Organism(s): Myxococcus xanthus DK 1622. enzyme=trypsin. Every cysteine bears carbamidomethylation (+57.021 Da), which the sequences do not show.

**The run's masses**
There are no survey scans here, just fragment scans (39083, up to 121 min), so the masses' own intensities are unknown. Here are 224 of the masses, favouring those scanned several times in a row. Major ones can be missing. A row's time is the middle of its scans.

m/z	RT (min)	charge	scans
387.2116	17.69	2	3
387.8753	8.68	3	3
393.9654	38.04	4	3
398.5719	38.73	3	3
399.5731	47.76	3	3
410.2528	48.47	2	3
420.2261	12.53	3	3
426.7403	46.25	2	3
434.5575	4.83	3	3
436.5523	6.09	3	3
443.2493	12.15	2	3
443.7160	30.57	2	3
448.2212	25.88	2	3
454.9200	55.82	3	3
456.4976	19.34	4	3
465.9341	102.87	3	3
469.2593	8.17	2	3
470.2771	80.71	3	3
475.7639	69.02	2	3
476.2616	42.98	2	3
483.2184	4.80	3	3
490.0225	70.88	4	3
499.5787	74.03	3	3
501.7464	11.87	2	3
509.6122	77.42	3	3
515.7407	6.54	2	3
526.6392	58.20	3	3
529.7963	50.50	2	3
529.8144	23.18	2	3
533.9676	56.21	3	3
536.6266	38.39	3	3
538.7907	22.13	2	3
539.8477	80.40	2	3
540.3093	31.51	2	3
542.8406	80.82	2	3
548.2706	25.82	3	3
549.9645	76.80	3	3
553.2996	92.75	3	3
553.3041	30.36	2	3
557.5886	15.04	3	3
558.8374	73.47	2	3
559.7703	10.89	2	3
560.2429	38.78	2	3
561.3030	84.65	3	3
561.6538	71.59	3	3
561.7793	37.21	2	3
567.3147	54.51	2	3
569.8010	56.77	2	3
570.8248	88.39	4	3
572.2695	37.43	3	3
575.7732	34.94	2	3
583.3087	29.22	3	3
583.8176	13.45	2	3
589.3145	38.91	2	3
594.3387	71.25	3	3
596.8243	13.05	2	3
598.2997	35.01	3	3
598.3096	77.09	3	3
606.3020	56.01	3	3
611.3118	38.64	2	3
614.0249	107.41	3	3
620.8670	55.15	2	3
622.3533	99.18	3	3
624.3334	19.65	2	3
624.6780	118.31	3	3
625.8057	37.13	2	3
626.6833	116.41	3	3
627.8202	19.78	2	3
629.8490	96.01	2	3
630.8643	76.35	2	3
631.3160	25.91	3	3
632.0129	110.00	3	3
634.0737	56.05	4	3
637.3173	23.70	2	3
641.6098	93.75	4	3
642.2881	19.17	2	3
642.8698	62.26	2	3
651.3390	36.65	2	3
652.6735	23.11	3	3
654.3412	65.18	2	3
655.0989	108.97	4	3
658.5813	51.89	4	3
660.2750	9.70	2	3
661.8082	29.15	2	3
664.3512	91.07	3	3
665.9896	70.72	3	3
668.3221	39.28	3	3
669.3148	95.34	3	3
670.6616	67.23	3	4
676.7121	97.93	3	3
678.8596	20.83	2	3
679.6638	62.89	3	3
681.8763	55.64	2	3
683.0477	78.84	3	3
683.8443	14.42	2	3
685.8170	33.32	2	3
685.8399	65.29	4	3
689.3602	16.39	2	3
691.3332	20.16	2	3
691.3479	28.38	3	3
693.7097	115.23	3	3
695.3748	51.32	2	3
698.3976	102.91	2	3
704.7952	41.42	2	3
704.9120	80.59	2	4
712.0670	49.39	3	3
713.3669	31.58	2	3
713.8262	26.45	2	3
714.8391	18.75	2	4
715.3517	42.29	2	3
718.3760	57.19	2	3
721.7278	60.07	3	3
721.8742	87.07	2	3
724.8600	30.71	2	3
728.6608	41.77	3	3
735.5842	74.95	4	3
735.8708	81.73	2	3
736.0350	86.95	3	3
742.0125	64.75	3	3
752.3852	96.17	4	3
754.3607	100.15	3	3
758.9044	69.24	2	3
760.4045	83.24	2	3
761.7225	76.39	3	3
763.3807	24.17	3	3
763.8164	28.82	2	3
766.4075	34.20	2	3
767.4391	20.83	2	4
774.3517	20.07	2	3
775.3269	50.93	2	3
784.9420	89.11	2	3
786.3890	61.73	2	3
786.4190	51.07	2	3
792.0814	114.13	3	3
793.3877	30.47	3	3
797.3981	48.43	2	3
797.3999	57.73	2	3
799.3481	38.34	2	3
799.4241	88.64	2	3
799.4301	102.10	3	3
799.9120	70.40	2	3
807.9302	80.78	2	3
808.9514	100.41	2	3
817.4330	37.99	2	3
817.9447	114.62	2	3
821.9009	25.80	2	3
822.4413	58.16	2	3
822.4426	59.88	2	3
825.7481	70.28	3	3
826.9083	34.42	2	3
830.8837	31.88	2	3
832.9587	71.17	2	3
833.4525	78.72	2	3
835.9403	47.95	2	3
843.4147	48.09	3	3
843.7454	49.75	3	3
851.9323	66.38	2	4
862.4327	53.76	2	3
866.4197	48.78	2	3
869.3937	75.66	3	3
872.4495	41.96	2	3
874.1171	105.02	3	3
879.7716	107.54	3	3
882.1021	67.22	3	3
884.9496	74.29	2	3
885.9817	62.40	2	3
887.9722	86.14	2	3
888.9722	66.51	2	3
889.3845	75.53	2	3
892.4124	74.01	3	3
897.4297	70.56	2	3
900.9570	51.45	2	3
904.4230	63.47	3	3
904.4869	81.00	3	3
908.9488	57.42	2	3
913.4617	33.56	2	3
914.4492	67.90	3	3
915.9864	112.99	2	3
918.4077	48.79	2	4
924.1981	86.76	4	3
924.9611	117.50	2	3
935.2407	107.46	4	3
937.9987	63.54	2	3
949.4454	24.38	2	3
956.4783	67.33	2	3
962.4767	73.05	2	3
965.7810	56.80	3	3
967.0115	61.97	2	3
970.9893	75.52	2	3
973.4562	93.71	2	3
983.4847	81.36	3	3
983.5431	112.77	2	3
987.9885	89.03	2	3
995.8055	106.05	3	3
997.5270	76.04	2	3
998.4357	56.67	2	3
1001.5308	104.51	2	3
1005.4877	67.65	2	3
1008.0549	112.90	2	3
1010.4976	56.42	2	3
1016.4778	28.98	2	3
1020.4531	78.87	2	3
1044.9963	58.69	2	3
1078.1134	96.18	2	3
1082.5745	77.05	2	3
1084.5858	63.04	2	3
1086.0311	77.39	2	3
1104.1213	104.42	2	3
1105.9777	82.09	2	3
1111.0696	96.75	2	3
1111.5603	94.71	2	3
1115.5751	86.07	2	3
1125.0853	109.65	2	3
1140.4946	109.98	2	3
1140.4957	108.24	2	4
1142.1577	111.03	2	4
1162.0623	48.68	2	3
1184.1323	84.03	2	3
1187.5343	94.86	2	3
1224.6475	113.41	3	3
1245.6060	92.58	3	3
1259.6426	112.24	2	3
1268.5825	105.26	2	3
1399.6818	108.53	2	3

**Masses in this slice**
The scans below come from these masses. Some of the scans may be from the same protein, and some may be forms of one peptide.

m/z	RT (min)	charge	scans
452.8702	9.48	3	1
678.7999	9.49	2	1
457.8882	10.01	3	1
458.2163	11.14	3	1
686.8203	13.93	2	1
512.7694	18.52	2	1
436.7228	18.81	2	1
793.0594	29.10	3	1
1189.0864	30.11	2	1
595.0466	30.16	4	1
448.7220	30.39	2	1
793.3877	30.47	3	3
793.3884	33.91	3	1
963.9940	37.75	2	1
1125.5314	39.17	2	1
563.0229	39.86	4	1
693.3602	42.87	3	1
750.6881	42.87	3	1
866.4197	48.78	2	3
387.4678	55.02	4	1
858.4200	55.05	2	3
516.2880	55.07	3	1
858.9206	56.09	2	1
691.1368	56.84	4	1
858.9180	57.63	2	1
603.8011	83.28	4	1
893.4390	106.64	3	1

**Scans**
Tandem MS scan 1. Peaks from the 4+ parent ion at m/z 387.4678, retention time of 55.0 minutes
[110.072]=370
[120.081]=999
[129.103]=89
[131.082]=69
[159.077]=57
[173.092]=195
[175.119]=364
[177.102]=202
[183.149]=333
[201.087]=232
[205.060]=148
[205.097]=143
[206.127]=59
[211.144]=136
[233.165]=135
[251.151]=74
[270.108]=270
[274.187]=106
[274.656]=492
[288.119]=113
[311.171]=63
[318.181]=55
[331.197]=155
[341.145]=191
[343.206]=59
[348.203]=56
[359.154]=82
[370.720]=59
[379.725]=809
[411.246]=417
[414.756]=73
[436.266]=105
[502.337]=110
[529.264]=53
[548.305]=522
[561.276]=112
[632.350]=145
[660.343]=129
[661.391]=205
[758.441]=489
Candidate: AESALGFIPLHHVR
Confidence: 0.99
From: NAD-dependent epimerase/dehydratase domain-containing protein (MXAN_4027, Q1D567)
Matched peaks:
imm. F 120.081
y6++ 379.725
y4 548.305
y4++ 274.656
y6 758.441
y3 411.246
imm. H 110.072
y1 175.119
int IP-CO 183.149
b3-H2O 270.108
b2 201.087
y5 661.391
int GF-CO 177.102
a2 173.092
b4-H2O 341.145
y5++ 331.197
int GF 205.097
int IP 211.144
b3 288.119
y2 274.187
y7++ 436.266
b4 359.154
int LH 251.151
int SA-CO 131.082
y3++ 206.127
int SA 159.077
int PLH 348.203
int LGF 318.181
b6 529.264

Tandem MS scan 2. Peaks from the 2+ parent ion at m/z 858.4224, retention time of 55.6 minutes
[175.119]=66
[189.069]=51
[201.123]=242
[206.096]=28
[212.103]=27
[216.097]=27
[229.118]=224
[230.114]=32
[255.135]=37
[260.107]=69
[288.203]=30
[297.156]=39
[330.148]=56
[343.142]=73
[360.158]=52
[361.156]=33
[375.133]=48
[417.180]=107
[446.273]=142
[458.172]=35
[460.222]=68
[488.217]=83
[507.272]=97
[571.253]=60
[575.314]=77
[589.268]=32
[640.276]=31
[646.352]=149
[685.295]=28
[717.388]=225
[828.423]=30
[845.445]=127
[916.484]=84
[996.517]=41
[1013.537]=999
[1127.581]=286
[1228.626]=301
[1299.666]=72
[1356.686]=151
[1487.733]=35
Candidate: DIMGATNPAQAAEGTIR
Confidence: 0.99
From: Nucleoside diphosphate kinase (ndk, Q1D6I7)
Matched peaks:
y10 1013.537
y12 1228.626
y11 1127.581
a2 201.123
y7 717.388
b2 229.118
y14 1356.686
y6 646.352
y4 446.273
y8 845.445
b4 417.180
y10++ 507.272
y9 916.484
b5 488.217
y5 575.314
y13 1299.666
int MGA 260.107
a5 460.222
y1 175.119
b6-H2O 571.253
b3 360.158
int MG 189.069
y10-NH3 996.517
int PAQ 297.156
y15 1487.733
int MGAT 361.156
b6 589.268
int GAT 230.114
y8-NH3 828.423
y2 288.203
b7-H2O 685.295
int TN 216.097
int NP 212.103

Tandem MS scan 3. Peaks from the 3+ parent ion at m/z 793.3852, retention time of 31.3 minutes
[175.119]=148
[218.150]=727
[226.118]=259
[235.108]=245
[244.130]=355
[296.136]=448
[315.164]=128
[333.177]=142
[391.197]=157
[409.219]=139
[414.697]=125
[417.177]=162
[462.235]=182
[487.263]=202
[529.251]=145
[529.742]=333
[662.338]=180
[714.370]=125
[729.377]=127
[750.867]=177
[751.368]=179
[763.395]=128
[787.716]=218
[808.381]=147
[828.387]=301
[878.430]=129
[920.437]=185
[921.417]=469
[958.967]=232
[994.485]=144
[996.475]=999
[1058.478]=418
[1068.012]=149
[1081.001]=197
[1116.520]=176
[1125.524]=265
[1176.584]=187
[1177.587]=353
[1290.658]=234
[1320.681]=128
Candidate: KDFATSIDKNTVHGSDSLEN(deam)AK
Confidence: 0.99
From: Nucleoside diphosphate kinase (ndk, Q1D6I7)
Matched peaks:
y2 218.150
y9 921.417
y10 1058.478
b2 244.130
y10++ 529.742
y21++ 1125.524
b2-H2O 226.118
b18++ 958.967
precursor-NH3+++ 787.716
b20++ 1081.001
b4 462.235
y6 662.338
y14++ iso1 751.368
y14++ 750.867
b21++ 1116.520
b3 391.197
y20++ 1068.012
y15++ 808.381
y19++ 994.485
y3 333.177
b8 878.430
b7 763.395
y3-H2O 315.164
b12 1320.681
b13++ 729.377

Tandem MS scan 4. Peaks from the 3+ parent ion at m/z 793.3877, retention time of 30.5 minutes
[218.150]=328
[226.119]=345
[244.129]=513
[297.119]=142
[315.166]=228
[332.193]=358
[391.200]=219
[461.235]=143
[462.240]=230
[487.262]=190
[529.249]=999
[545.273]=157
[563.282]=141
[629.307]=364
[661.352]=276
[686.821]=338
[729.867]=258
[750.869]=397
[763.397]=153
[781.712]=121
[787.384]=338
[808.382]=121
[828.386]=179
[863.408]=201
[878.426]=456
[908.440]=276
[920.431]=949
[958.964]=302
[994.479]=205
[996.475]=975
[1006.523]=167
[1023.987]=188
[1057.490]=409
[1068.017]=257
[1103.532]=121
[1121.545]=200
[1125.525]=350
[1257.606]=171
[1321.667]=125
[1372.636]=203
The same precursor as scan 3. A modification may sit on another residue here, which would move the fragments between the two sites. Recurring here: that scan's b7, b8, y2, y14++, y15++, y19++, y20++ and y21++.
Candidate: KDFATSIDKN(deam)TVHGSDSLENAK
Confidence: 0.99
From: Nucleoside diphosphate kinase (ndk, Q1D6I7)
Matched peaks:
y10++ 529.249
y9 920.431
b2 244.129
b8 878.426
y10 1057.490
y14++ 750.869
y12++ 629.307
y3 332.193
y21++ 1125.525
b2-H2O 226.119
y13++ 686.821
precursor-H2O+++ 787.384
y2 218.150
y18++ 958.964
y17++ 908.440
y6 661.352
b13++ 729.867
y20++ 1068.017
b4 462.240
y3-NH3 315.166
b3 391.200
y19++ 994.479
y13 1372.636
y8 863.408
b10 1121.545
b19++ 1023.987
y12 1257.606
b9 1006.523
b5-H2O 545.273
b7 763.397
y4 461.235
b5 563.282
b12 1321.667
b10-H2O 1103.532
y15++ 808.382

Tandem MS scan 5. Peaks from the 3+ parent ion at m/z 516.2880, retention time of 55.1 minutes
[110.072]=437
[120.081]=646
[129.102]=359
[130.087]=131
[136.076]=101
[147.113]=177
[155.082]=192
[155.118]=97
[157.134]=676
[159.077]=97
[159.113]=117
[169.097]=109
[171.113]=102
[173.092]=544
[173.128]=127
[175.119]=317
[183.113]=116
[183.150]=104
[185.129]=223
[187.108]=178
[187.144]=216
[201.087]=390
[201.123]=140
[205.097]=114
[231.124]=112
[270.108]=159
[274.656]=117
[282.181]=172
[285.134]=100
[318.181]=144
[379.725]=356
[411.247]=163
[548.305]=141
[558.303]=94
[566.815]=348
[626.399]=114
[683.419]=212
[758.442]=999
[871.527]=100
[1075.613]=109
Same neutral mass as scan 1, in a different charge state and at about the same time. Shared peaks include that scan's b2, y1, y3, y4, y4++, y6 and y6++.
Candidate: AESALGFIPLHHVR
Confidence: 0.99
From: NAD-dependent epimerase/dehydratase domain-containing protein (MXAN_4027, Q1D567)
Matched peaks:
y6 758.442
int AL-CO 157.134
imm. F 120.081
a2 173.092
imm. H 110.072
b2 201.087
y6++ 379.725
y1 175.119
int AL 185.129
y3 411.247
b3-H2O 270.108
int LGF 318.181
y4 548.305
y4++ 274.656
int GF 205.097
y9 1075.613
int LG 171.113
y7 871.527
int SA 159.077

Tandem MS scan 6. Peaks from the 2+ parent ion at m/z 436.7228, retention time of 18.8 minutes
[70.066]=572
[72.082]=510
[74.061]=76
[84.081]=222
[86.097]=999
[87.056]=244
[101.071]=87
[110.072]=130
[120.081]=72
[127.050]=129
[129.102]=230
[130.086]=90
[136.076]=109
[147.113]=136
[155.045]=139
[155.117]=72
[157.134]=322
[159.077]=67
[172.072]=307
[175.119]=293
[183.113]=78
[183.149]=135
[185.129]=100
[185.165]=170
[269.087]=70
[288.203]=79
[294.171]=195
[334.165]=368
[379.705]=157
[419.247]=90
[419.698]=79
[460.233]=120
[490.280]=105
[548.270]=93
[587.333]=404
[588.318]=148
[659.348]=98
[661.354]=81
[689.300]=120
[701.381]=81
Candidate: GNNPAMLR
Confidence: 0.99
From: NAD-dependent epimerase/dehydratase domain-containing protein (MXAN_4027, Q1D567)
Matched peaks:
imm. L/I 86.097
imm. P 70.066
y5 587.333
b2 172.072
y1 175.119
imm. N 87.056
y5++ 294.171
b2-NH3 155.045
y4 490.280
y3 419.247
y6 701.381
y2 288.203
b3-NH3 269.087

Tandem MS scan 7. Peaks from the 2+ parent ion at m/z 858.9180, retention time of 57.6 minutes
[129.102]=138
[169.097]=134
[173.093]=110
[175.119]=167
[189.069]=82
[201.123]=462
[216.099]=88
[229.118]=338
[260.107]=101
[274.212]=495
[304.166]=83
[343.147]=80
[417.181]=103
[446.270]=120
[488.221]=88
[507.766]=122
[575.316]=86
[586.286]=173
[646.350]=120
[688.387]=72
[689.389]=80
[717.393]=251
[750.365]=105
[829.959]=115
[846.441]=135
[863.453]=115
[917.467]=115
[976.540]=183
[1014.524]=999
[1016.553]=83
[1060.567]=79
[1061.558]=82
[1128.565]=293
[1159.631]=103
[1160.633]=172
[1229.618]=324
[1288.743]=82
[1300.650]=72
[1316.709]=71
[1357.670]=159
Compared with scan 2, this peptide measures about 0.99 Da heavier. Shared peaks include scan 2's b2, b4, b5, y1, y4, y5, y6 and y7. Shifted by that mass, divided by the ion's charge: that scan's y8 to 846.441, y9 to 917.467, y10 to 1014.524, y10++ to 507.766, y11 to 1128.565.
Candidate: DIMGATNPAQ(deam)AAEGTIR
Confidence: 0.99
From: Nucleoside diphosphate kinase (ndk, Q1D6I7)
Matched peaks:
y10 1014.524
a2 201.123
b2 229.118
y12 1229.618
y11 1128.565
y7 717.393
y1 175.119
y14 1357.670
y8 846.441
int PA 169.097
y10++ 507.766
y6 646.350
y4 446.270
y9 917.467
int AT 173.093
b4 417.181
int MGA 260.107
b5 488.221
int TN 216.099
y5 575.316
int MG 189.069
y13 1300.650

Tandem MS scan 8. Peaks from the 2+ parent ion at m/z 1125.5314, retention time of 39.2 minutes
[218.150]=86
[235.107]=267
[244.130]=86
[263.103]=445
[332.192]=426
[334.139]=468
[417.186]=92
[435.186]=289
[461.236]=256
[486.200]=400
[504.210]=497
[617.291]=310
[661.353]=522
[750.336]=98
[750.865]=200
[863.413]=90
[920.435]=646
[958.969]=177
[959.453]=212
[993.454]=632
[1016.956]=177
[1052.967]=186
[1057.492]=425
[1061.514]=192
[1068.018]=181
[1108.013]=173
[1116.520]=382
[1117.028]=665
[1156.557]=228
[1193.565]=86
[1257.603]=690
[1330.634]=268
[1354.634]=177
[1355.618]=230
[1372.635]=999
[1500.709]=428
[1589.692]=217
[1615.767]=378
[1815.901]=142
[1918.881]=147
Against scan 3, the neutral mass is about 128.09 Da lighter. The peaks in common include scan 3's y2, y14++ and y20++. Shifted by that mass, divided by the ion's charge: that scan's b8 to 750.336 (b7 here), b20++ to 1016.956 (b19++ here).
Candidate: DFATSIDKN(deam)TVHGSDSLENAK
Confidence: 0.99
From: Nucleoside diphosphate kinase (ndk, Q1D6I7)
Matched peaks:
y13 1372.635
y12 1257.603
precursor-NH3++ 1117.028
y9 920.435
b9 993.454
y6 661.353
b5-H2O 504.210
b3 334.139
b2 263.103
y14 1500.709
y3 332.192
y10 1057.492
precursor-H2O++ 1116.520
y15 1615.767
b6-H2O 617.291
b4 435.186
b12 1330.634
a2 235.107
y4 461.236
y13-NH3 1355.618
y11 1156.557
b15 1589.692
y14++ 750.865
y20++ 1068.018
y18++ 958.969
b19++ 1016.956
y13-H2O 1354.634
b18 1918.881
y17 1815.901
b7 750.336
y8 863.413
y2 218.150
int DK 244.130
b11 1193.565

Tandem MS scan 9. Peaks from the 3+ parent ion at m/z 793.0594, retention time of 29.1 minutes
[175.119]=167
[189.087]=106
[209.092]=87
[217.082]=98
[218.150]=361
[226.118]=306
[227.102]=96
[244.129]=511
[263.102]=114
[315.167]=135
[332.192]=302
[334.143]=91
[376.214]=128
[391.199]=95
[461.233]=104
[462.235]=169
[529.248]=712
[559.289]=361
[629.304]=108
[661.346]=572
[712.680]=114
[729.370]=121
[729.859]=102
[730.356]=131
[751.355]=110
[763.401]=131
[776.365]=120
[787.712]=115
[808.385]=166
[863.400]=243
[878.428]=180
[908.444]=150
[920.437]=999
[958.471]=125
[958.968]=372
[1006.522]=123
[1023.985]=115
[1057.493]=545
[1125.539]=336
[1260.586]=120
Against scan 3, this peptide measures about 0.98 Da lighter. Recurring here: that scan's b2, b3, b4, b7, b8, b13++, b18++ and y2. Moved by the same mass, divided by the ion's charge: scan 3's y3 to 332.192, y6 to 661.346, y9 to 920.437, y10 to 1057.493, y10++ to 529.248.
Candidate: KDFATSIDKNTVHGSDSLENAK
Confidence: 0.99
From: Nucleoside diphosphate kinase (ndk, Q1D6I7)
Matched peaks:
y9 920.437
y10++ 529.248
y6 661.346
y10 1057.493
b2 244.129
b18++ 958.968
y2 218.150
b2-H2O 226.118
y3 332.192
y8 863.400
b8 878.428
b4 462.235
y3-NH3 315.167
b7 763.401
y18++ 958.471
b9 1006.522
b13++ 729.370
y7 776.365
int DF 263.102
y12++ 629.304
int TS 189.087
y4 461.233
b2-NH3 227.102
b3 391.199

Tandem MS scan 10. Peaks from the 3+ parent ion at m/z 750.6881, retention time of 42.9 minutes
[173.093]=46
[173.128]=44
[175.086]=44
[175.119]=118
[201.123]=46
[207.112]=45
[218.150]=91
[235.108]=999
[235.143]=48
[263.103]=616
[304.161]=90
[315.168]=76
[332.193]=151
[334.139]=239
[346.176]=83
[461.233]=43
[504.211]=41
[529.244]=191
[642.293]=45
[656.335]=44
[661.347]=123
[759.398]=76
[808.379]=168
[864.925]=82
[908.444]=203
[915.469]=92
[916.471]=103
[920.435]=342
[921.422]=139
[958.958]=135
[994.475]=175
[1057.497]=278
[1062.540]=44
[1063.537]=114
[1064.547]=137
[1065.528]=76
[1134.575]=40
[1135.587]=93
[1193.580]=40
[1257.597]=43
The same neutral mass as scan 8, at another charge, but 4 min later. The peaks in common include that scan's y2, y3, y4, y6, y9, y10, y12 and y18++.
Candidate: DFATSIDKN(deam)TVHGSDSLENAK
Confidence: 0.85
From: Nucleoside diphosphate kinase (ndk, Q1D6I7)
Matched peaks:
a2 235.108
b2 263.103
y9 920.435
y10 1057.497
b3 334.139
y17++ 908.444
y10++ 529.244
y19++ 994.475
y15++ 808.379
y3 332.193
y18++ 958.958
y6 661.347
y2 218.150
y16++ 864.925
y3-NH3 315.168
y2-NH3 201.123
int AT 173.093
y4 461.233
y12 1257.597
b5-H2O 504.211
b11 1193.580

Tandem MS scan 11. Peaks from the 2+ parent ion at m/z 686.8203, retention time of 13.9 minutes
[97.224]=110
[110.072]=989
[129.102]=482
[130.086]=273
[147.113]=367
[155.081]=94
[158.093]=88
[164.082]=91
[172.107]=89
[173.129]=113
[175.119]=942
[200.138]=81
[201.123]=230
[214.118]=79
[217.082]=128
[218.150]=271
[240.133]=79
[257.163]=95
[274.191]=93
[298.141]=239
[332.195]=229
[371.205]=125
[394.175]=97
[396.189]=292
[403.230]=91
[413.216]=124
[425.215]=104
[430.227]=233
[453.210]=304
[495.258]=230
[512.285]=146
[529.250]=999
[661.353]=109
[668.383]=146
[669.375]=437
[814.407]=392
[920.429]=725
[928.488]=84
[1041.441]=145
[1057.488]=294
Relative to scan 10, the neutral mass is about 877.42 Da lighter. The peaks in common include scan 10's y2, y3, y6, y9, y10 and y10++.
Candidate: N(deam)TVHGSDSLENAK
Confidence: 0.98
From: Nucleoside diphosphate kinase (ndk, Q1D6I7)
Matched peaks:
y10++ 529.250
imm. H 110.072
y9 920.429
y1-H2O 129.102
y1 147.113
b4 453.210
y10 1057.488
y1-NH3 130.086
y2 218.150
b3-H2O 298.141
y2-NH3 201.123
y3 332.195
b10 1041.441
b2 217.082
y6 661.353
a4 425.215
y2-H2O 200.138

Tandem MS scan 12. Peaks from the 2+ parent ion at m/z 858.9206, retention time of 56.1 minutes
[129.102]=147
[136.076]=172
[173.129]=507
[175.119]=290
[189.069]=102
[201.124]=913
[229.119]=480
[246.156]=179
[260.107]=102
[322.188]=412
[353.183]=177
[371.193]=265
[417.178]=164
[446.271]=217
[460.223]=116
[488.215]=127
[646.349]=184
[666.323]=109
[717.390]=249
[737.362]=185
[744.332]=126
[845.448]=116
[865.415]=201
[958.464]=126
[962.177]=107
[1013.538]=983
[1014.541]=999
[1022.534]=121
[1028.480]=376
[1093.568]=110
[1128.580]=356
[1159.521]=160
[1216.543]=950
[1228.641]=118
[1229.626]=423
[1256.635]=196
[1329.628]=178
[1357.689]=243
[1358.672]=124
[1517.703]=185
The same precursor as scan 7, but 2 min earlier. A modification may sit on another residue here, which would move the fragments between the two sites. Shared peaks include scan 7's b5, y1, y4, y6, y7, y11, y12 and y14.
Candidate: DIMGATN(deam)PAQAAEGTIR
Confidence: 0.90
From: Nucleoside diphosphate kinase (ndk, Q1D6I7)
Matched peaks:
y10 iso1 1014.541
y10 1013.538
a2 201.124
b2 229.119
y12 1229.626
y11 1128.580
y1 175.119
y7 717.390
y14 1357.689
y4 446.271
y6 646.349
b4 417.178
b5 488.215
y8 845.448
a5 460.223
int MG 189.069
int MGA 260.107

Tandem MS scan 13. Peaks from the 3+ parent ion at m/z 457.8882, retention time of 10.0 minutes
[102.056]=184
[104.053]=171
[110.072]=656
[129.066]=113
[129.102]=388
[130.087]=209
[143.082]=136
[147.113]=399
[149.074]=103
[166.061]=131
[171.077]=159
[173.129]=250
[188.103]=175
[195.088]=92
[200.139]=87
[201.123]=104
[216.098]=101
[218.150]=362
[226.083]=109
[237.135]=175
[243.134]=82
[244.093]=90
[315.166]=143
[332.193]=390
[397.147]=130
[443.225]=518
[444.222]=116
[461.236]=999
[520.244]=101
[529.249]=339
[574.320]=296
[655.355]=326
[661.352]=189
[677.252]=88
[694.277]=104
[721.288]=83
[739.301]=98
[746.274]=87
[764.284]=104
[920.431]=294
Compared with scan 11, the neutral mass is about 0.98 Da lighter. Recurring here: that scan's y1, y2, y3, y6, y9 and y10++. Moved by the same mass: that scan's b2 to 216.098.
Candidate: NTVHGSDSLENAK
Confidence: 0.99
From: Nucleoside diphosphate kinase (ndk, Q1D6I7)
Matched peaks:
y4 461.236
imm. H 110.072
y4-H2O 443.225
y1 147.113
y3 332.193
y1-H2O 129.102
y2 218.150
y10++ 529.249
y5 574.320
y9 920.431
y1-NH3 130.087
y6 661.352
imm. E 102.056
a2 188.103
int VH 237.135
b3 315.166
int HGSD 397.147
int EN-H2O 226.083
b7-NH3 694.277
y2-NH3 201.123
b2 216.098
y10-H2O++ 520.244
int HG 195.088
int EN 244.093
y2-H2O 200.139
int LE 243.134

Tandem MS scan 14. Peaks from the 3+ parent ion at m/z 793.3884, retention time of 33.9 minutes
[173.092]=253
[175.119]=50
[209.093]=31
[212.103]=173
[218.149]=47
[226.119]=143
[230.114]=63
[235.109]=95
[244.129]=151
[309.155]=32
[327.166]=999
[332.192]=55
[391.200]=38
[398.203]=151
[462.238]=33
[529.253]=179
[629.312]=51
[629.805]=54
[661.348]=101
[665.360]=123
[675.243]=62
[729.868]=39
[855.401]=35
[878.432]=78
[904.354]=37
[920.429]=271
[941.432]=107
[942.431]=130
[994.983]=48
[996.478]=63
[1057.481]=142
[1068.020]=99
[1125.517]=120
Same precursor as scan 4, but 3 min later. The peaks in common include scan 4's y3, y6, y9, y10, y10++, y12++, y20++ and y21++.
Candidate: KDFATSIDKN(deam)TVHGSDSLENAK
Confidence: 0.95
From: Nucleoside diphosphate kinase (ndk, Q1D6I7)
Matched peaks:
y9 920.429
y10++ 529.253
b2 244.129
b2-H2O 226.119
y10 1057.481
y21++ 1125.517
y6 661.348
y20++ 1068.020
b8 878.432
y3 332.192
y12++ 629.312
y2 218.149
b13++ 729.868
b3 391.200
b4 462.238

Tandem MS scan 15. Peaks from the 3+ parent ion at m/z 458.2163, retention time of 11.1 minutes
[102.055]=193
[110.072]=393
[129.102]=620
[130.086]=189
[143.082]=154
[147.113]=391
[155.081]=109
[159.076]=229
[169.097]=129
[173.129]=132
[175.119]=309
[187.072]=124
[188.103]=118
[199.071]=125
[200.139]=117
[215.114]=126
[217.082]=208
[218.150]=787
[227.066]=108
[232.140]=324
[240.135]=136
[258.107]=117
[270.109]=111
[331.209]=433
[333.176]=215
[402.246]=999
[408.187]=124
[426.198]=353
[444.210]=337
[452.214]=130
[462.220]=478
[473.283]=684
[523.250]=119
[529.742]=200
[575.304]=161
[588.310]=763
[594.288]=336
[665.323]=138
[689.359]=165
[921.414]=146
Compared with scan 13, this peptide measures about 0.98 Da heavier. The peaks in common include scan 13's y1 and y2. Shifted by that mass, divided by the ion's charge: scan 13's y3 to 333.176, y4 to 462.220, y5 to 575.304, y9 to 921.414, y10++ to 529.742.
Candidate: NTVHGSDSLEN(deam)AK
Confidence: 0.99
From: Nucleoside diphosphate kinase (ndk, Q1D6I7)
Matched peaks:
y2 218.150
y1-H2O 129.102
y4 462.220
imm. H 110.072
y1 147.113
y4-H2O 444.210
y3 333.176
y10++ 529.742
imm. E 102.055
y1-NH3 130.086
y5 575.304
y9 921.414
precursor-H2O+++ 452.214
b2-NH3 199.071
a2 188.103
y2-H2O 200.139

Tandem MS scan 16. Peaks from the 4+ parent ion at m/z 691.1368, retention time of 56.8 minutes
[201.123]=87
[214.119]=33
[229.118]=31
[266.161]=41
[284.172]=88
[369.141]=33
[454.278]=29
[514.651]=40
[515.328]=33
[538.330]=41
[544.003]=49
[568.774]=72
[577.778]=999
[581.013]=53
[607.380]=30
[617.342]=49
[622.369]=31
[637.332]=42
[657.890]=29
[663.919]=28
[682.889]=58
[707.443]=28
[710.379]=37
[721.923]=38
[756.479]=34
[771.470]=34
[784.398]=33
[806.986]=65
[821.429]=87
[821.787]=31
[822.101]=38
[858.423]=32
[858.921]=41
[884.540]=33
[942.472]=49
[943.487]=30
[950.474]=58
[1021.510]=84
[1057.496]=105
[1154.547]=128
Candidate: GLKPVAIRLQHLSQAQAEGFYAVHK
Confidence: 0.99
From: Nucleoside diphosphate kinase (ndk, Q1D6I7)
Matched peaks:
y2 284.172
y7 821.429
y9 1021.510
b15++ 806.986
y8 950.474
b16+++ 581.013
y5 617.342
b15+++ 538.330
y2-H2O 266.161
b14+++ 514.651
b14++ 771.470
y22+++ 821.787
b11++ 607.380
y4 454.278
b12++ 663.919
b13++ 707.443
Likely co-fragmented peptide: EVPDGTFEYLGR [z=2] - b2 229.118, y5 637.332, y6 784.398, y8 942.472, y9 1057.496, y10 1154.547

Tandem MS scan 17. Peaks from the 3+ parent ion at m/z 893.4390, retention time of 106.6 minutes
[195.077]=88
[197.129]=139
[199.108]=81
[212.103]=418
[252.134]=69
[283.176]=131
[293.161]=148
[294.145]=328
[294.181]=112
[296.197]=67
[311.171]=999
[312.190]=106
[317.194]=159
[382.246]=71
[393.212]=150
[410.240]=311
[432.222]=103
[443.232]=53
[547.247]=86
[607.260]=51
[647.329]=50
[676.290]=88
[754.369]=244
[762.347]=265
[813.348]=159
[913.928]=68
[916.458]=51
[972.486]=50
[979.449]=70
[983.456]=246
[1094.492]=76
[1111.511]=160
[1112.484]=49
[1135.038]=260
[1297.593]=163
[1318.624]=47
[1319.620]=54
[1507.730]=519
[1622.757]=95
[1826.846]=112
Candidate: NPVVPTLMGFDPLWQGLHEDDAAR
Confidence: 0.99
From: NAD-dependent epimerase/dehydratase domain-containing protein (MXAN_4027, Q1D567)
Matched peaks:
b3 311.171
y13 1507.730
b2 212.103
b3-NH3 294.145
b4 410.240
y20++ 1135.038
y9 983.456
y13++ 754.369
y11 1297.593
y10 1111.511
y7 813.348
y3 317.194
b4-NH3 393.212
b3-H2O 293.161
int PV 197.129
a3 283.176
int PTL-H2O 294.181
y16 1826.846
int PTL 312.190
y4 432.222
y14 1622.757
y6 676.290
b2-NH3 195.077
y5 547.247
int PT 199.108
y10-NH3 1094.492
a4 382.246
y17++ 979.449
y16++ 913.928
int PVV 296.197
int PTLM 443.232

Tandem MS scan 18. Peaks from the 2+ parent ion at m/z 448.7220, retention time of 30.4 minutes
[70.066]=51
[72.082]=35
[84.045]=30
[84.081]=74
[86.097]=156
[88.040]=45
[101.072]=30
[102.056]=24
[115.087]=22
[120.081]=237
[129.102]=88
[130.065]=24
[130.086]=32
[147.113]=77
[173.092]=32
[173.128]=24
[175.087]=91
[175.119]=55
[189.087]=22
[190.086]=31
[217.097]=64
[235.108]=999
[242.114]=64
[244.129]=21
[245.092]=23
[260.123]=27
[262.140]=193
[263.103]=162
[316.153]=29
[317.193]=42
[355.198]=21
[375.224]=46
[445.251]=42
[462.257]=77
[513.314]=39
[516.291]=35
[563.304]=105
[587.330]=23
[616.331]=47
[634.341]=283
Candidate: DFATSIDK
Confidence: 0.99
From: Nucleoside diphosphate kinase (ndk, Q1D6I7)
Matched peaks:
a2 235.108
y6 634.341
imm. F 120.081
y2 262.140
b2 263.103
imm. L/I 86.097
y5 563.304
y1-H2O 129.102
y4 462.257
y1 147.113
imm. K-NH3 84.081
int ATS-H2O 242.114
y6-H2O 616.331
y3 375.224
a1 88.040
int AT 173.092
y1-NH3 130.086
int SID 316.153
int ATS 260.123
b2-H2O 245.092
int TS 189.087
y2-H2O 244.129
Likely co-fragmented peptide: LKLEEAAAAQAAR [z=3] - y1 175.119, y3 317.193, y4 445.251, y5 516.291, y6 587.330

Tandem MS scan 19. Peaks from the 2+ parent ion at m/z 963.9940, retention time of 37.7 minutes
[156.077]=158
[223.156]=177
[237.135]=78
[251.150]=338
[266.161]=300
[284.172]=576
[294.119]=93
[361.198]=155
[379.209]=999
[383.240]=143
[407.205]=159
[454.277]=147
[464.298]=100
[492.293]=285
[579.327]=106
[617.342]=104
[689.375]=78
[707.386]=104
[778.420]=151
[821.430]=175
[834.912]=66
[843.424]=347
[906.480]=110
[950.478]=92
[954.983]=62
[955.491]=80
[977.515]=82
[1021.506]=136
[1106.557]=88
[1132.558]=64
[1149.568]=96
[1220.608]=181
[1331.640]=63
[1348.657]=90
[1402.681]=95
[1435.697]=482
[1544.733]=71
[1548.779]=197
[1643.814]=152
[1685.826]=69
Relative to scan 16, this peptide measures about 834.54 Da lighter. Recurring here: that scan's y2, y4, y5, y7, y8 and y9.
Candidate: LQHLSQAQAEGFYAVHK
Confidence: 0.99
From: Nucleoside diphosphate kinase (ndk, Q1D6I7)
Matched peaks:
b3 379.209
y2 284.172
y13 1435.697
y15++ 843.424
int HL 251.150
y2-H2O 266.161
b4 492.293
y14 1548.779
y11 1220.608
int HL-CO 223.156
y7 821.430
b3-H2O 361.198
b15 1643.814
b7 778.420
y4 454.277
y3 383.240
y9 1021.506
b8 906.480
b5 579.327
y5 617.342
b6 707.386
a4 464.298
y10 1149.568
y8 950.478
y12 1348.657
b10 1106.557
b9 977.515
precursor-H2O++ iso1 955.491
int VH 237.135
b6-H2O 689.375
y15 1685.826
y15-NH3++ 834.912
y12-NH3 1331.640
precursor-H2O++ 954.983

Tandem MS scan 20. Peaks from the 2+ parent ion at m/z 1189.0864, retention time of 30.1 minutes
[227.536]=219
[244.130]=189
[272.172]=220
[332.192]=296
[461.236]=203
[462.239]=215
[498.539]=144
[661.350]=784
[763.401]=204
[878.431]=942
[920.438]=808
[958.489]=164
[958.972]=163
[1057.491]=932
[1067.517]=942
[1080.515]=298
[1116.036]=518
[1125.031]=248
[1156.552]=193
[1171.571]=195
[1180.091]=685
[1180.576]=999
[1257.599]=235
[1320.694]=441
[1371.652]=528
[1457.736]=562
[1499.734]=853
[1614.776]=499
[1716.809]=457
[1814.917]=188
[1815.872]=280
Same neutral mass as scan 9, at another charge. Recurring here: that scan's b8, b18++, y3, y4, y6, y9, y10 and y18++.
Candidate: KDFATSIDKNTVHGSDSLENAK
Confidence: 0.99
From: Nucleoside diphosphate kinase (ndk, Q1D6I7)
Matched peaks:
precursor-NH3++ 1180.576
b8 878.431
y20++ 1067.517
y10 1057.491
y14 1499.734
y9 920.438
y6 661.350
precursor-H2O++ 1180.091
b13 1457.736
y13 1371.652
b21++ 1116.036
y15 1614.776
b16 1716.809
b12 1320.694
b20++ 1080.515
y3 332.192
y21++ 1125.031
y12 1257.599
b4 462.239
b7 763.401
y4 461.236
y11 1156.552
b2 244.130
y17 1814.917
y18++ 958.489
b18++ 958.972

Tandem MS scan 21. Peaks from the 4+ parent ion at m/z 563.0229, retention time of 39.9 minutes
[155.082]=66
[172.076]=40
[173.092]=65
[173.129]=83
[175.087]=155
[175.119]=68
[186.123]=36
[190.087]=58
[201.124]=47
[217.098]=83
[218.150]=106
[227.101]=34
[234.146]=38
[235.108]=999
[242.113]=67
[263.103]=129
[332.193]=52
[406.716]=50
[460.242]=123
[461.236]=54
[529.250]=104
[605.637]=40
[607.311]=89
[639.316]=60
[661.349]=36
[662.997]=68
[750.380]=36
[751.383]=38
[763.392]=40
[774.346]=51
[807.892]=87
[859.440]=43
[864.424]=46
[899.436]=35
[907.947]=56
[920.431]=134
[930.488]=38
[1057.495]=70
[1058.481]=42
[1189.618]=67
Against scan 10, this peptide measures about 0.98 Da lighter. Shared peaks include scan 10's b2, y2, y3, y4, y6, y9, y10 and y10++. Moved by the same mass, divided by the ion's charge: scan 10's y15++ to 807.892, y16++ to 864.424, y17++ to 907.947.
Candidate: DFATSIDKNTVHGSDSLENAK
Confidence: 0.99
From: Nucleoside diphosphate kinase (ndk, Q1D6I7)
Matched peaks:
a2 235.108
y9 920.431
b2 263.103
y2 218.150
y10++ 529.250
y15++ 807.892
y10 1057.495
y19+++ 662.997
int AT-H2O 155.082
int AT 173.092
y18+++ 639.316
y17++ 907.947
y4 461.236
y3 332.193
y2-NH3 201.124
y16++ 864.424
y17+++ 605.637
y14++ 750.380
y6 661.349
y17-NH3++ 899.436

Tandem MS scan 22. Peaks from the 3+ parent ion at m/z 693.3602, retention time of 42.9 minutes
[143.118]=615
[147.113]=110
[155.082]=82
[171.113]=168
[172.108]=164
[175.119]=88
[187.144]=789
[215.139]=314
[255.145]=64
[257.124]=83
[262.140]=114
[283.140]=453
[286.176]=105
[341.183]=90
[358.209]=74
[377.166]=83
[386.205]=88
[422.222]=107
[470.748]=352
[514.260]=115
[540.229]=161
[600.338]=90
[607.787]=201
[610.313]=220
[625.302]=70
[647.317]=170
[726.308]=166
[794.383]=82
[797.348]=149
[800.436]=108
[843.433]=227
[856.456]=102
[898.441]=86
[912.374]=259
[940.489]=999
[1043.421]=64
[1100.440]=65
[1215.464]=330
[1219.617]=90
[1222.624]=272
Candidate: TLQSGLQQPGQPPVSEHFK
Confidence: 0.90
From: MutS domain protein (MXAN_5134, Q1D235)
Matched peaks:
y8 940.489
a2 187.144
int GL-CO 143.118
int QPG 283.140
y8++ 470.748
b2 215.139
y11 1222.624
y7 843.433
y5 647.317
int GL 171.113
y1 147.113
y7++ 422.222
b8 856.456
b6 600.338
int LQSG 386.205
int QQ 257.124
int PG 155.082

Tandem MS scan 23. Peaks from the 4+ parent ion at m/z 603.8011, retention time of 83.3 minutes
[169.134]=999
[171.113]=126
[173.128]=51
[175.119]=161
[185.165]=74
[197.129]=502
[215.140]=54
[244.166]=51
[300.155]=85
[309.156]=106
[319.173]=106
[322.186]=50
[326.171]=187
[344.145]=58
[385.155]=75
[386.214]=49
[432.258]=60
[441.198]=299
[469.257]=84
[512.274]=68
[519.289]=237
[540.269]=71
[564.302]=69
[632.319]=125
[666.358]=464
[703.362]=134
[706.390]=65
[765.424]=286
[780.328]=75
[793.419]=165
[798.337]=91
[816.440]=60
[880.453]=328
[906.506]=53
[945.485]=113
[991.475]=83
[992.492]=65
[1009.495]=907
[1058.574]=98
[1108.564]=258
Candidate: NTVHGSDSLEN(deam)AKIEIAYFFR
Confidence: 0.75
From: Nucleoside diphosphate kinase (ndk, Q1D6I7), if the peptide is right
Matched peaks:
y1 175.119
y5 703.362
y4 632.319
y7 945.485
y8 1058.574
b8 798.337
y3 469.257
b8-H2O 780.328
y6 816.440
y2 322.186

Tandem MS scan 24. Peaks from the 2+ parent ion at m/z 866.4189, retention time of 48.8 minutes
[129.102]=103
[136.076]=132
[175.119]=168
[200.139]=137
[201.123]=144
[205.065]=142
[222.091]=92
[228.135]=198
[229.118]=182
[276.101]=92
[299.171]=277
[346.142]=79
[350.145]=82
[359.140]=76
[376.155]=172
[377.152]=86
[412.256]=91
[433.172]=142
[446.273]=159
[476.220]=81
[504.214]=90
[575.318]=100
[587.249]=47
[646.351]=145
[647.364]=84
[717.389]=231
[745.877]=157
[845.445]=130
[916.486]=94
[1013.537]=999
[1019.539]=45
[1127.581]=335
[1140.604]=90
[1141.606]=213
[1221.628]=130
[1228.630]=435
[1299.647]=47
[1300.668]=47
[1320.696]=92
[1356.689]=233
Relative to scan 2, the neutral mass is about 15.99 Da heavier. Shared peaks include that scan's y6, y7, y8, y9, y10, y11, y12 and y14. Shifted by that mass: scan 2's b3 to 376.155, b4 to 433.172, b5 to 504.214.
Candidate: DIM(ox)GATNPAQAAEGTIR
Confidence: 0.99
From: Nucleoside diphosphate kinase (ndk, Q1D6I7)
Matched peaks:
y10 1013.537
y12 1228.630
y11 1127.581
y14 1356.689
y7 717.389
b2 229.118
b3 376.155
y1 175.119
y4 446.273
y6 646.351
a2 201.123
int M(ox)G 205.065
b4 433.172
y8 845.445
y5 575.318
y9 916.486
int M(ox)GA 276.101
b5 504.214
int M(ox)GAT 377.152
a5 476.220
b6-H2O 587.249

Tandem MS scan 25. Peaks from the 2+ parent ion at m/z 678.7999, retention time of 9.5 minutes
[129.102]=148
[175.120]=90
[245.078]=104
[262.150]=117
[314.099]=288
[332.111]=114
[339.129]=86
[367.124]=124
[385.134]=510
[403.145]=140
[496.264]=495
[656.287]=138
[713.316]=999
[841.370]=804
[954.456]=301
Candidate: EDSALQGCPHSR
Confidence: 0.99
From: NAD-dependent epimerase/dehydratase domain-containing protein (MXAN_4027, Q1D567)
Matched peaks:
y6 713.316
y7 841.370
b4-H2O 385.134
y4 496.264
y8 954.456
b3-H2O 314.099
b4 403.145
y5 656.287
y2 262.150
b3 332.111
b2 245.078
y1 175.120

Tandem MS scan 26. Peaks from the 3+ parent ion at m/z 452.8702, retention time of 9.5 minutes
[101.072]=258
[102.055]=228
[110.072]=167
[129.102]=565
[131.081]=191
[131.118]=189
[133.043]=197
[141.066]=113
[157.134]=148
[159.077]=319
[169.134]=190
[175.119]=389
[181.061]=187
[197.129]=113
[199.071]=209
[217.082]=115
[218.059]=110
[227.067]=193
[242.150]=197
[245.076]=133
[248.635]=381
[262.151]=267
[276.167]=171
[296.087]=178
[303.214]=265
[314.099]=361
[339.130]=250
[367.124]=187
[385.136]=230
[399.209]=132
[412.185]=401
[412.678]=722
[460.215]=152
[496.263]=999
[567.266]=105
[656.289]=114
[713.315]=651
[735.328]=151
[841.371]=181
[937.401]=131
Same neutral mass as scan 25, in a different charge state and at about the same time. Recurring here: scan 25's b2, y1, y2, y4, y5, y6 and y7.
Candidate: EDSALQGCPHSR
Confidence: 0.99
From: NAD-dependent epimerase/dehydratase domain-containing protein (MXAN_4027, Q1D567)
Matched peaks:
y4 496.263
y7-NH3++ 412.678
y6 713.315
y7-H2O++ 412.185
y1 175.119
y4++ 248.635
b3-H2O 314.099
int SA 159.077
y2 262.151
imm. Q 101.072
b4-H2O 385.136
a1 102.055
imm. C(cam) 133.043
int LQ 242.150
b2-H2O 227.067
int SA-CO 131.081
y7 841.371
imm. H 110.072
b2 245.076
y3 399.209
a2 217.082
y5 656.289
int SA-H2O 141.066
int GC 218.059

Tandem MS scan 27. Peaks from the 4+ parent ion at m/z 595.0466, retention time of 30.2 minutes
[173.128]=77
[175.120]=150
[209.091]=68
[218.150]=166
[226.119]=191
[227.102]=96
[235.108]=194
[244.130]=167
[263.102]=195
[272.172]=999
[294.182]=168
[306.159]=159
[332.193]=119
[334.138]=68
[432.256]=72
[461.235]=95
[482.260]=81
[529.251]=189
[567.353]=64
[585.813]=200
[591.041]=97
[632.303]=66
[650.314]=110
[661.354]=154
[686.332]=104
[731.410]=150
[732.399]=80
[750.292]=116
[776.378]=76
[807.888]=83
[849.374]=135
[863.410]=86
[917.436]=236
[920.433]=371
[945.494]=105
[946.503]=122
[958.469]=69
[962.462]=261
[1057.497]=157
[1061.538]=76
Same neutral mass as scan 9, in a different charge state. Shared peaks include that scan's y4, y6, y7, y8, y9, y10, y10++ and y18++.
Candidate: KDFATSIDKNTVHGSDSLENAK
Confidence: 0.99
From: Nucleoside diphosphate kinase (ndk, Q1D6I7)
Matched peaks:
y9 920.433
b2-H2O 226.119
y10++ 529.251
b2 244.130
y2 218.150
y10 1057.497
y6 661.354
y3 332.193
b6 650.314
y13++ 686.332
b2-NH3 227.102
y4 461.235
y8 863.410
y15++ 807.888
y7 776.378
y18++ 958.469
int DFA 334.138
b6-H2O 632.303

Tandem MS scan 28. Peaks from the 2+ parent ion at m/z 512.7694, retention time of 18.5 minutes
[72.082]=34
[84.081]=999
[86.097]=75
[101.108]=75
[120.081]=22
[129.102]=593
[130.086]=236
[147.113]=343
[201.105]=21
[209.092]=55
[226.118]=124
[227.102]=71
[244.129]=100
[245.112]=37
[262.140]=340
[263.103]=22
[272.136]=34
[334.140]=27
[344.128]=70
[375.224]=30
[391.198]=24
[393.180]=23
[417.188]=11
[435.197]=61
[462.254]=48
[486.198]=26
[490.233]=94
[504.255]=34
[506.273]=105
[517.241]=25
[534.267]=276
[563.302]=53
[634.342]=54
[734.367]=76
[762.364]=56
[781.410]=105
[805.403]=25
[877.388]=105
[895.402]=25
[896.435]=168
Against scan 18, this peptide measures about 128.09 Da heavier. Shared peaks include that scan's y1, y2, y3, y4, y5 and y6. Moved by the same mass: that scan's b2 to 391.198 (b3 here).
Candidate: KDFATSIDK
Confidence: 0.99
From: Nucleoside diphosphate kinase (ndk, Q1D6I7)
Matched peaks:
imm. K-NH3 84.081
y1-H2O 129.102
y1 147.113
y2 262.140
y1-NH3 130.086
y8 896.435
b2-H2O 226.118
y7 781.410
b2 244.129
a1 101.108
imm. L/I 86.097
b2-NH3 227.102
y6 634.342
y5 563.302
y4 462.254
y2-NH3 245.112
precursor-NH3++ 504.255
y3 375.224
int DFA 334.140
b3 391.198
imm. F 120.081
int DF 263.103
Likely co-fragmented peptide: RDYVPMDK [z=2] - b2 272.136, y3 393.180, b3 435.197, y4 490.233, b4 534.267, b6 762.364, b7 877.388

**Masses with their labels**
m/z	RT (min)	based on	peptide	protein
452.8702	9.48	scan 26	EDSALQGCPHSR	NAD-dependent epimerase/dehydratase domain-containing protein (Q1D567)
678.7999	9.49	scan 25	EDSALQGCPHSR	NAD-dependent epimerase/dehydratase domain-containing protein (Q1D567)
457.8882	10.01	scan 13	NTVHGSDSLENAK	ndk
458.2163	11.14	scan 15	NTVHGSDSLEN(deam)AK	ndk
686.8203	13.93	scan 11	N(deam)TVHGSDSLENAK	ndk
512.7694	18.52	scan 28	KDFATSIDK	ndk
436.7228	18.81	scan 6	GNNPAMLR	NAD-dependent epimerase/dehydratase domain-containing protein (Q1D567)
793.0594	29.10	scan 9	KDFATSIDKNTVHGSDSLENAK	ndk
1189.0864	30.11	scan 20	KDFATSIDKNTVHGSDSLENAK	ndk
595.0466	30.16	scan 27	KDFATSIDKNTVHGSDSLENAK	ndk
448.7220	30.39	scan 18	DFATSIDK	ndk
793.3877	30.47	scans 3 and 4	KDFATSIDKN(deam)TVHGSDSLENAK	ndk
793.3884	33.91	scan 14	KDFATSIDKN(deam)TVHGSDSLENAK	ndk
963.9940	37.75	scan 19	LQHLSQAQAEGFYAVHK	ndk
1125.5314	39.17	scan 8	DFATSIDKN(deam)TVHGSDSLENAK	ndk
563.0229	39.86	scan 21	DFATSIDKNTVHGSDSLENAK	ndk
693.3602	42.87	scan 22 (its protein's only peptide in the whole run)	TLQSGLQQPGQPPVSEHFK	MutS domain protein (Q1D235) (rests on one peptide)
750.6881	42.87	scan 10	DFATSIDKN(deam)TVHGSDSLENAK	ndk
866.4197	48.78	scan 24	DIM(ox)GATNPAQAAEGTIR	ndk
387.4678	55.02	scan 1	AESALGFIPLHHVR	NAD-dependent epimerase/dehydratase domain-containing protein (Q1D567)
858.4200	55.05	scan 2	DIMGATNPAQAAEGTIR	ndk
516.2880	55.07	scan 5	AESALGFIPLHHVR	NAD-dependent epimerase/dehydratase domain-containing protein (Q1D567)
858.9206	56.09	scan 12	DIMGATN(deam)PAQAAEGTIR	ndk
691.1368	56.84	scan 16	GLKPVAIRLQHLSQAQAEGFYAVHK	ndk
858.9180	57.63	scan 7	DIMGATNPAQ(deam)AAEGTIR	ndk
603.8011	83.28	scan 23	NTVHGSDSLEN(deam)AKIEIAYFFR (uncertain)	ndk, if the peptide is right
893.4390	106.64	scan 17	NPVVPTLMGFDPLWQGLHEDDAAR	NAD-dependent epimerase/dehydratase domain-containing protein (Q1D567)

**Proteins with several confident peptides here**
- Scans 1, 5, 6, 17, 25 and 26: 4 peptides of NAD-dependent epimerase/dehydratase domain-containing protein (MXAN_4027, Q1D567). These scans cover residues 132-151, 198-221 and 298-311 of its 320 residues.
- Scans 2, 3, 4, 7, 8, 9, 10, 11, 12, 13, 14, 15, 16, 18, 19, 20, 21, 24, 27 and 28: 8 peptides of Nucleoside diphosphate kinase (ndk, Q1D6I7). These scans cover residues 31-55 and 88-126 of its 145 residues. Scan 23 may belong here too.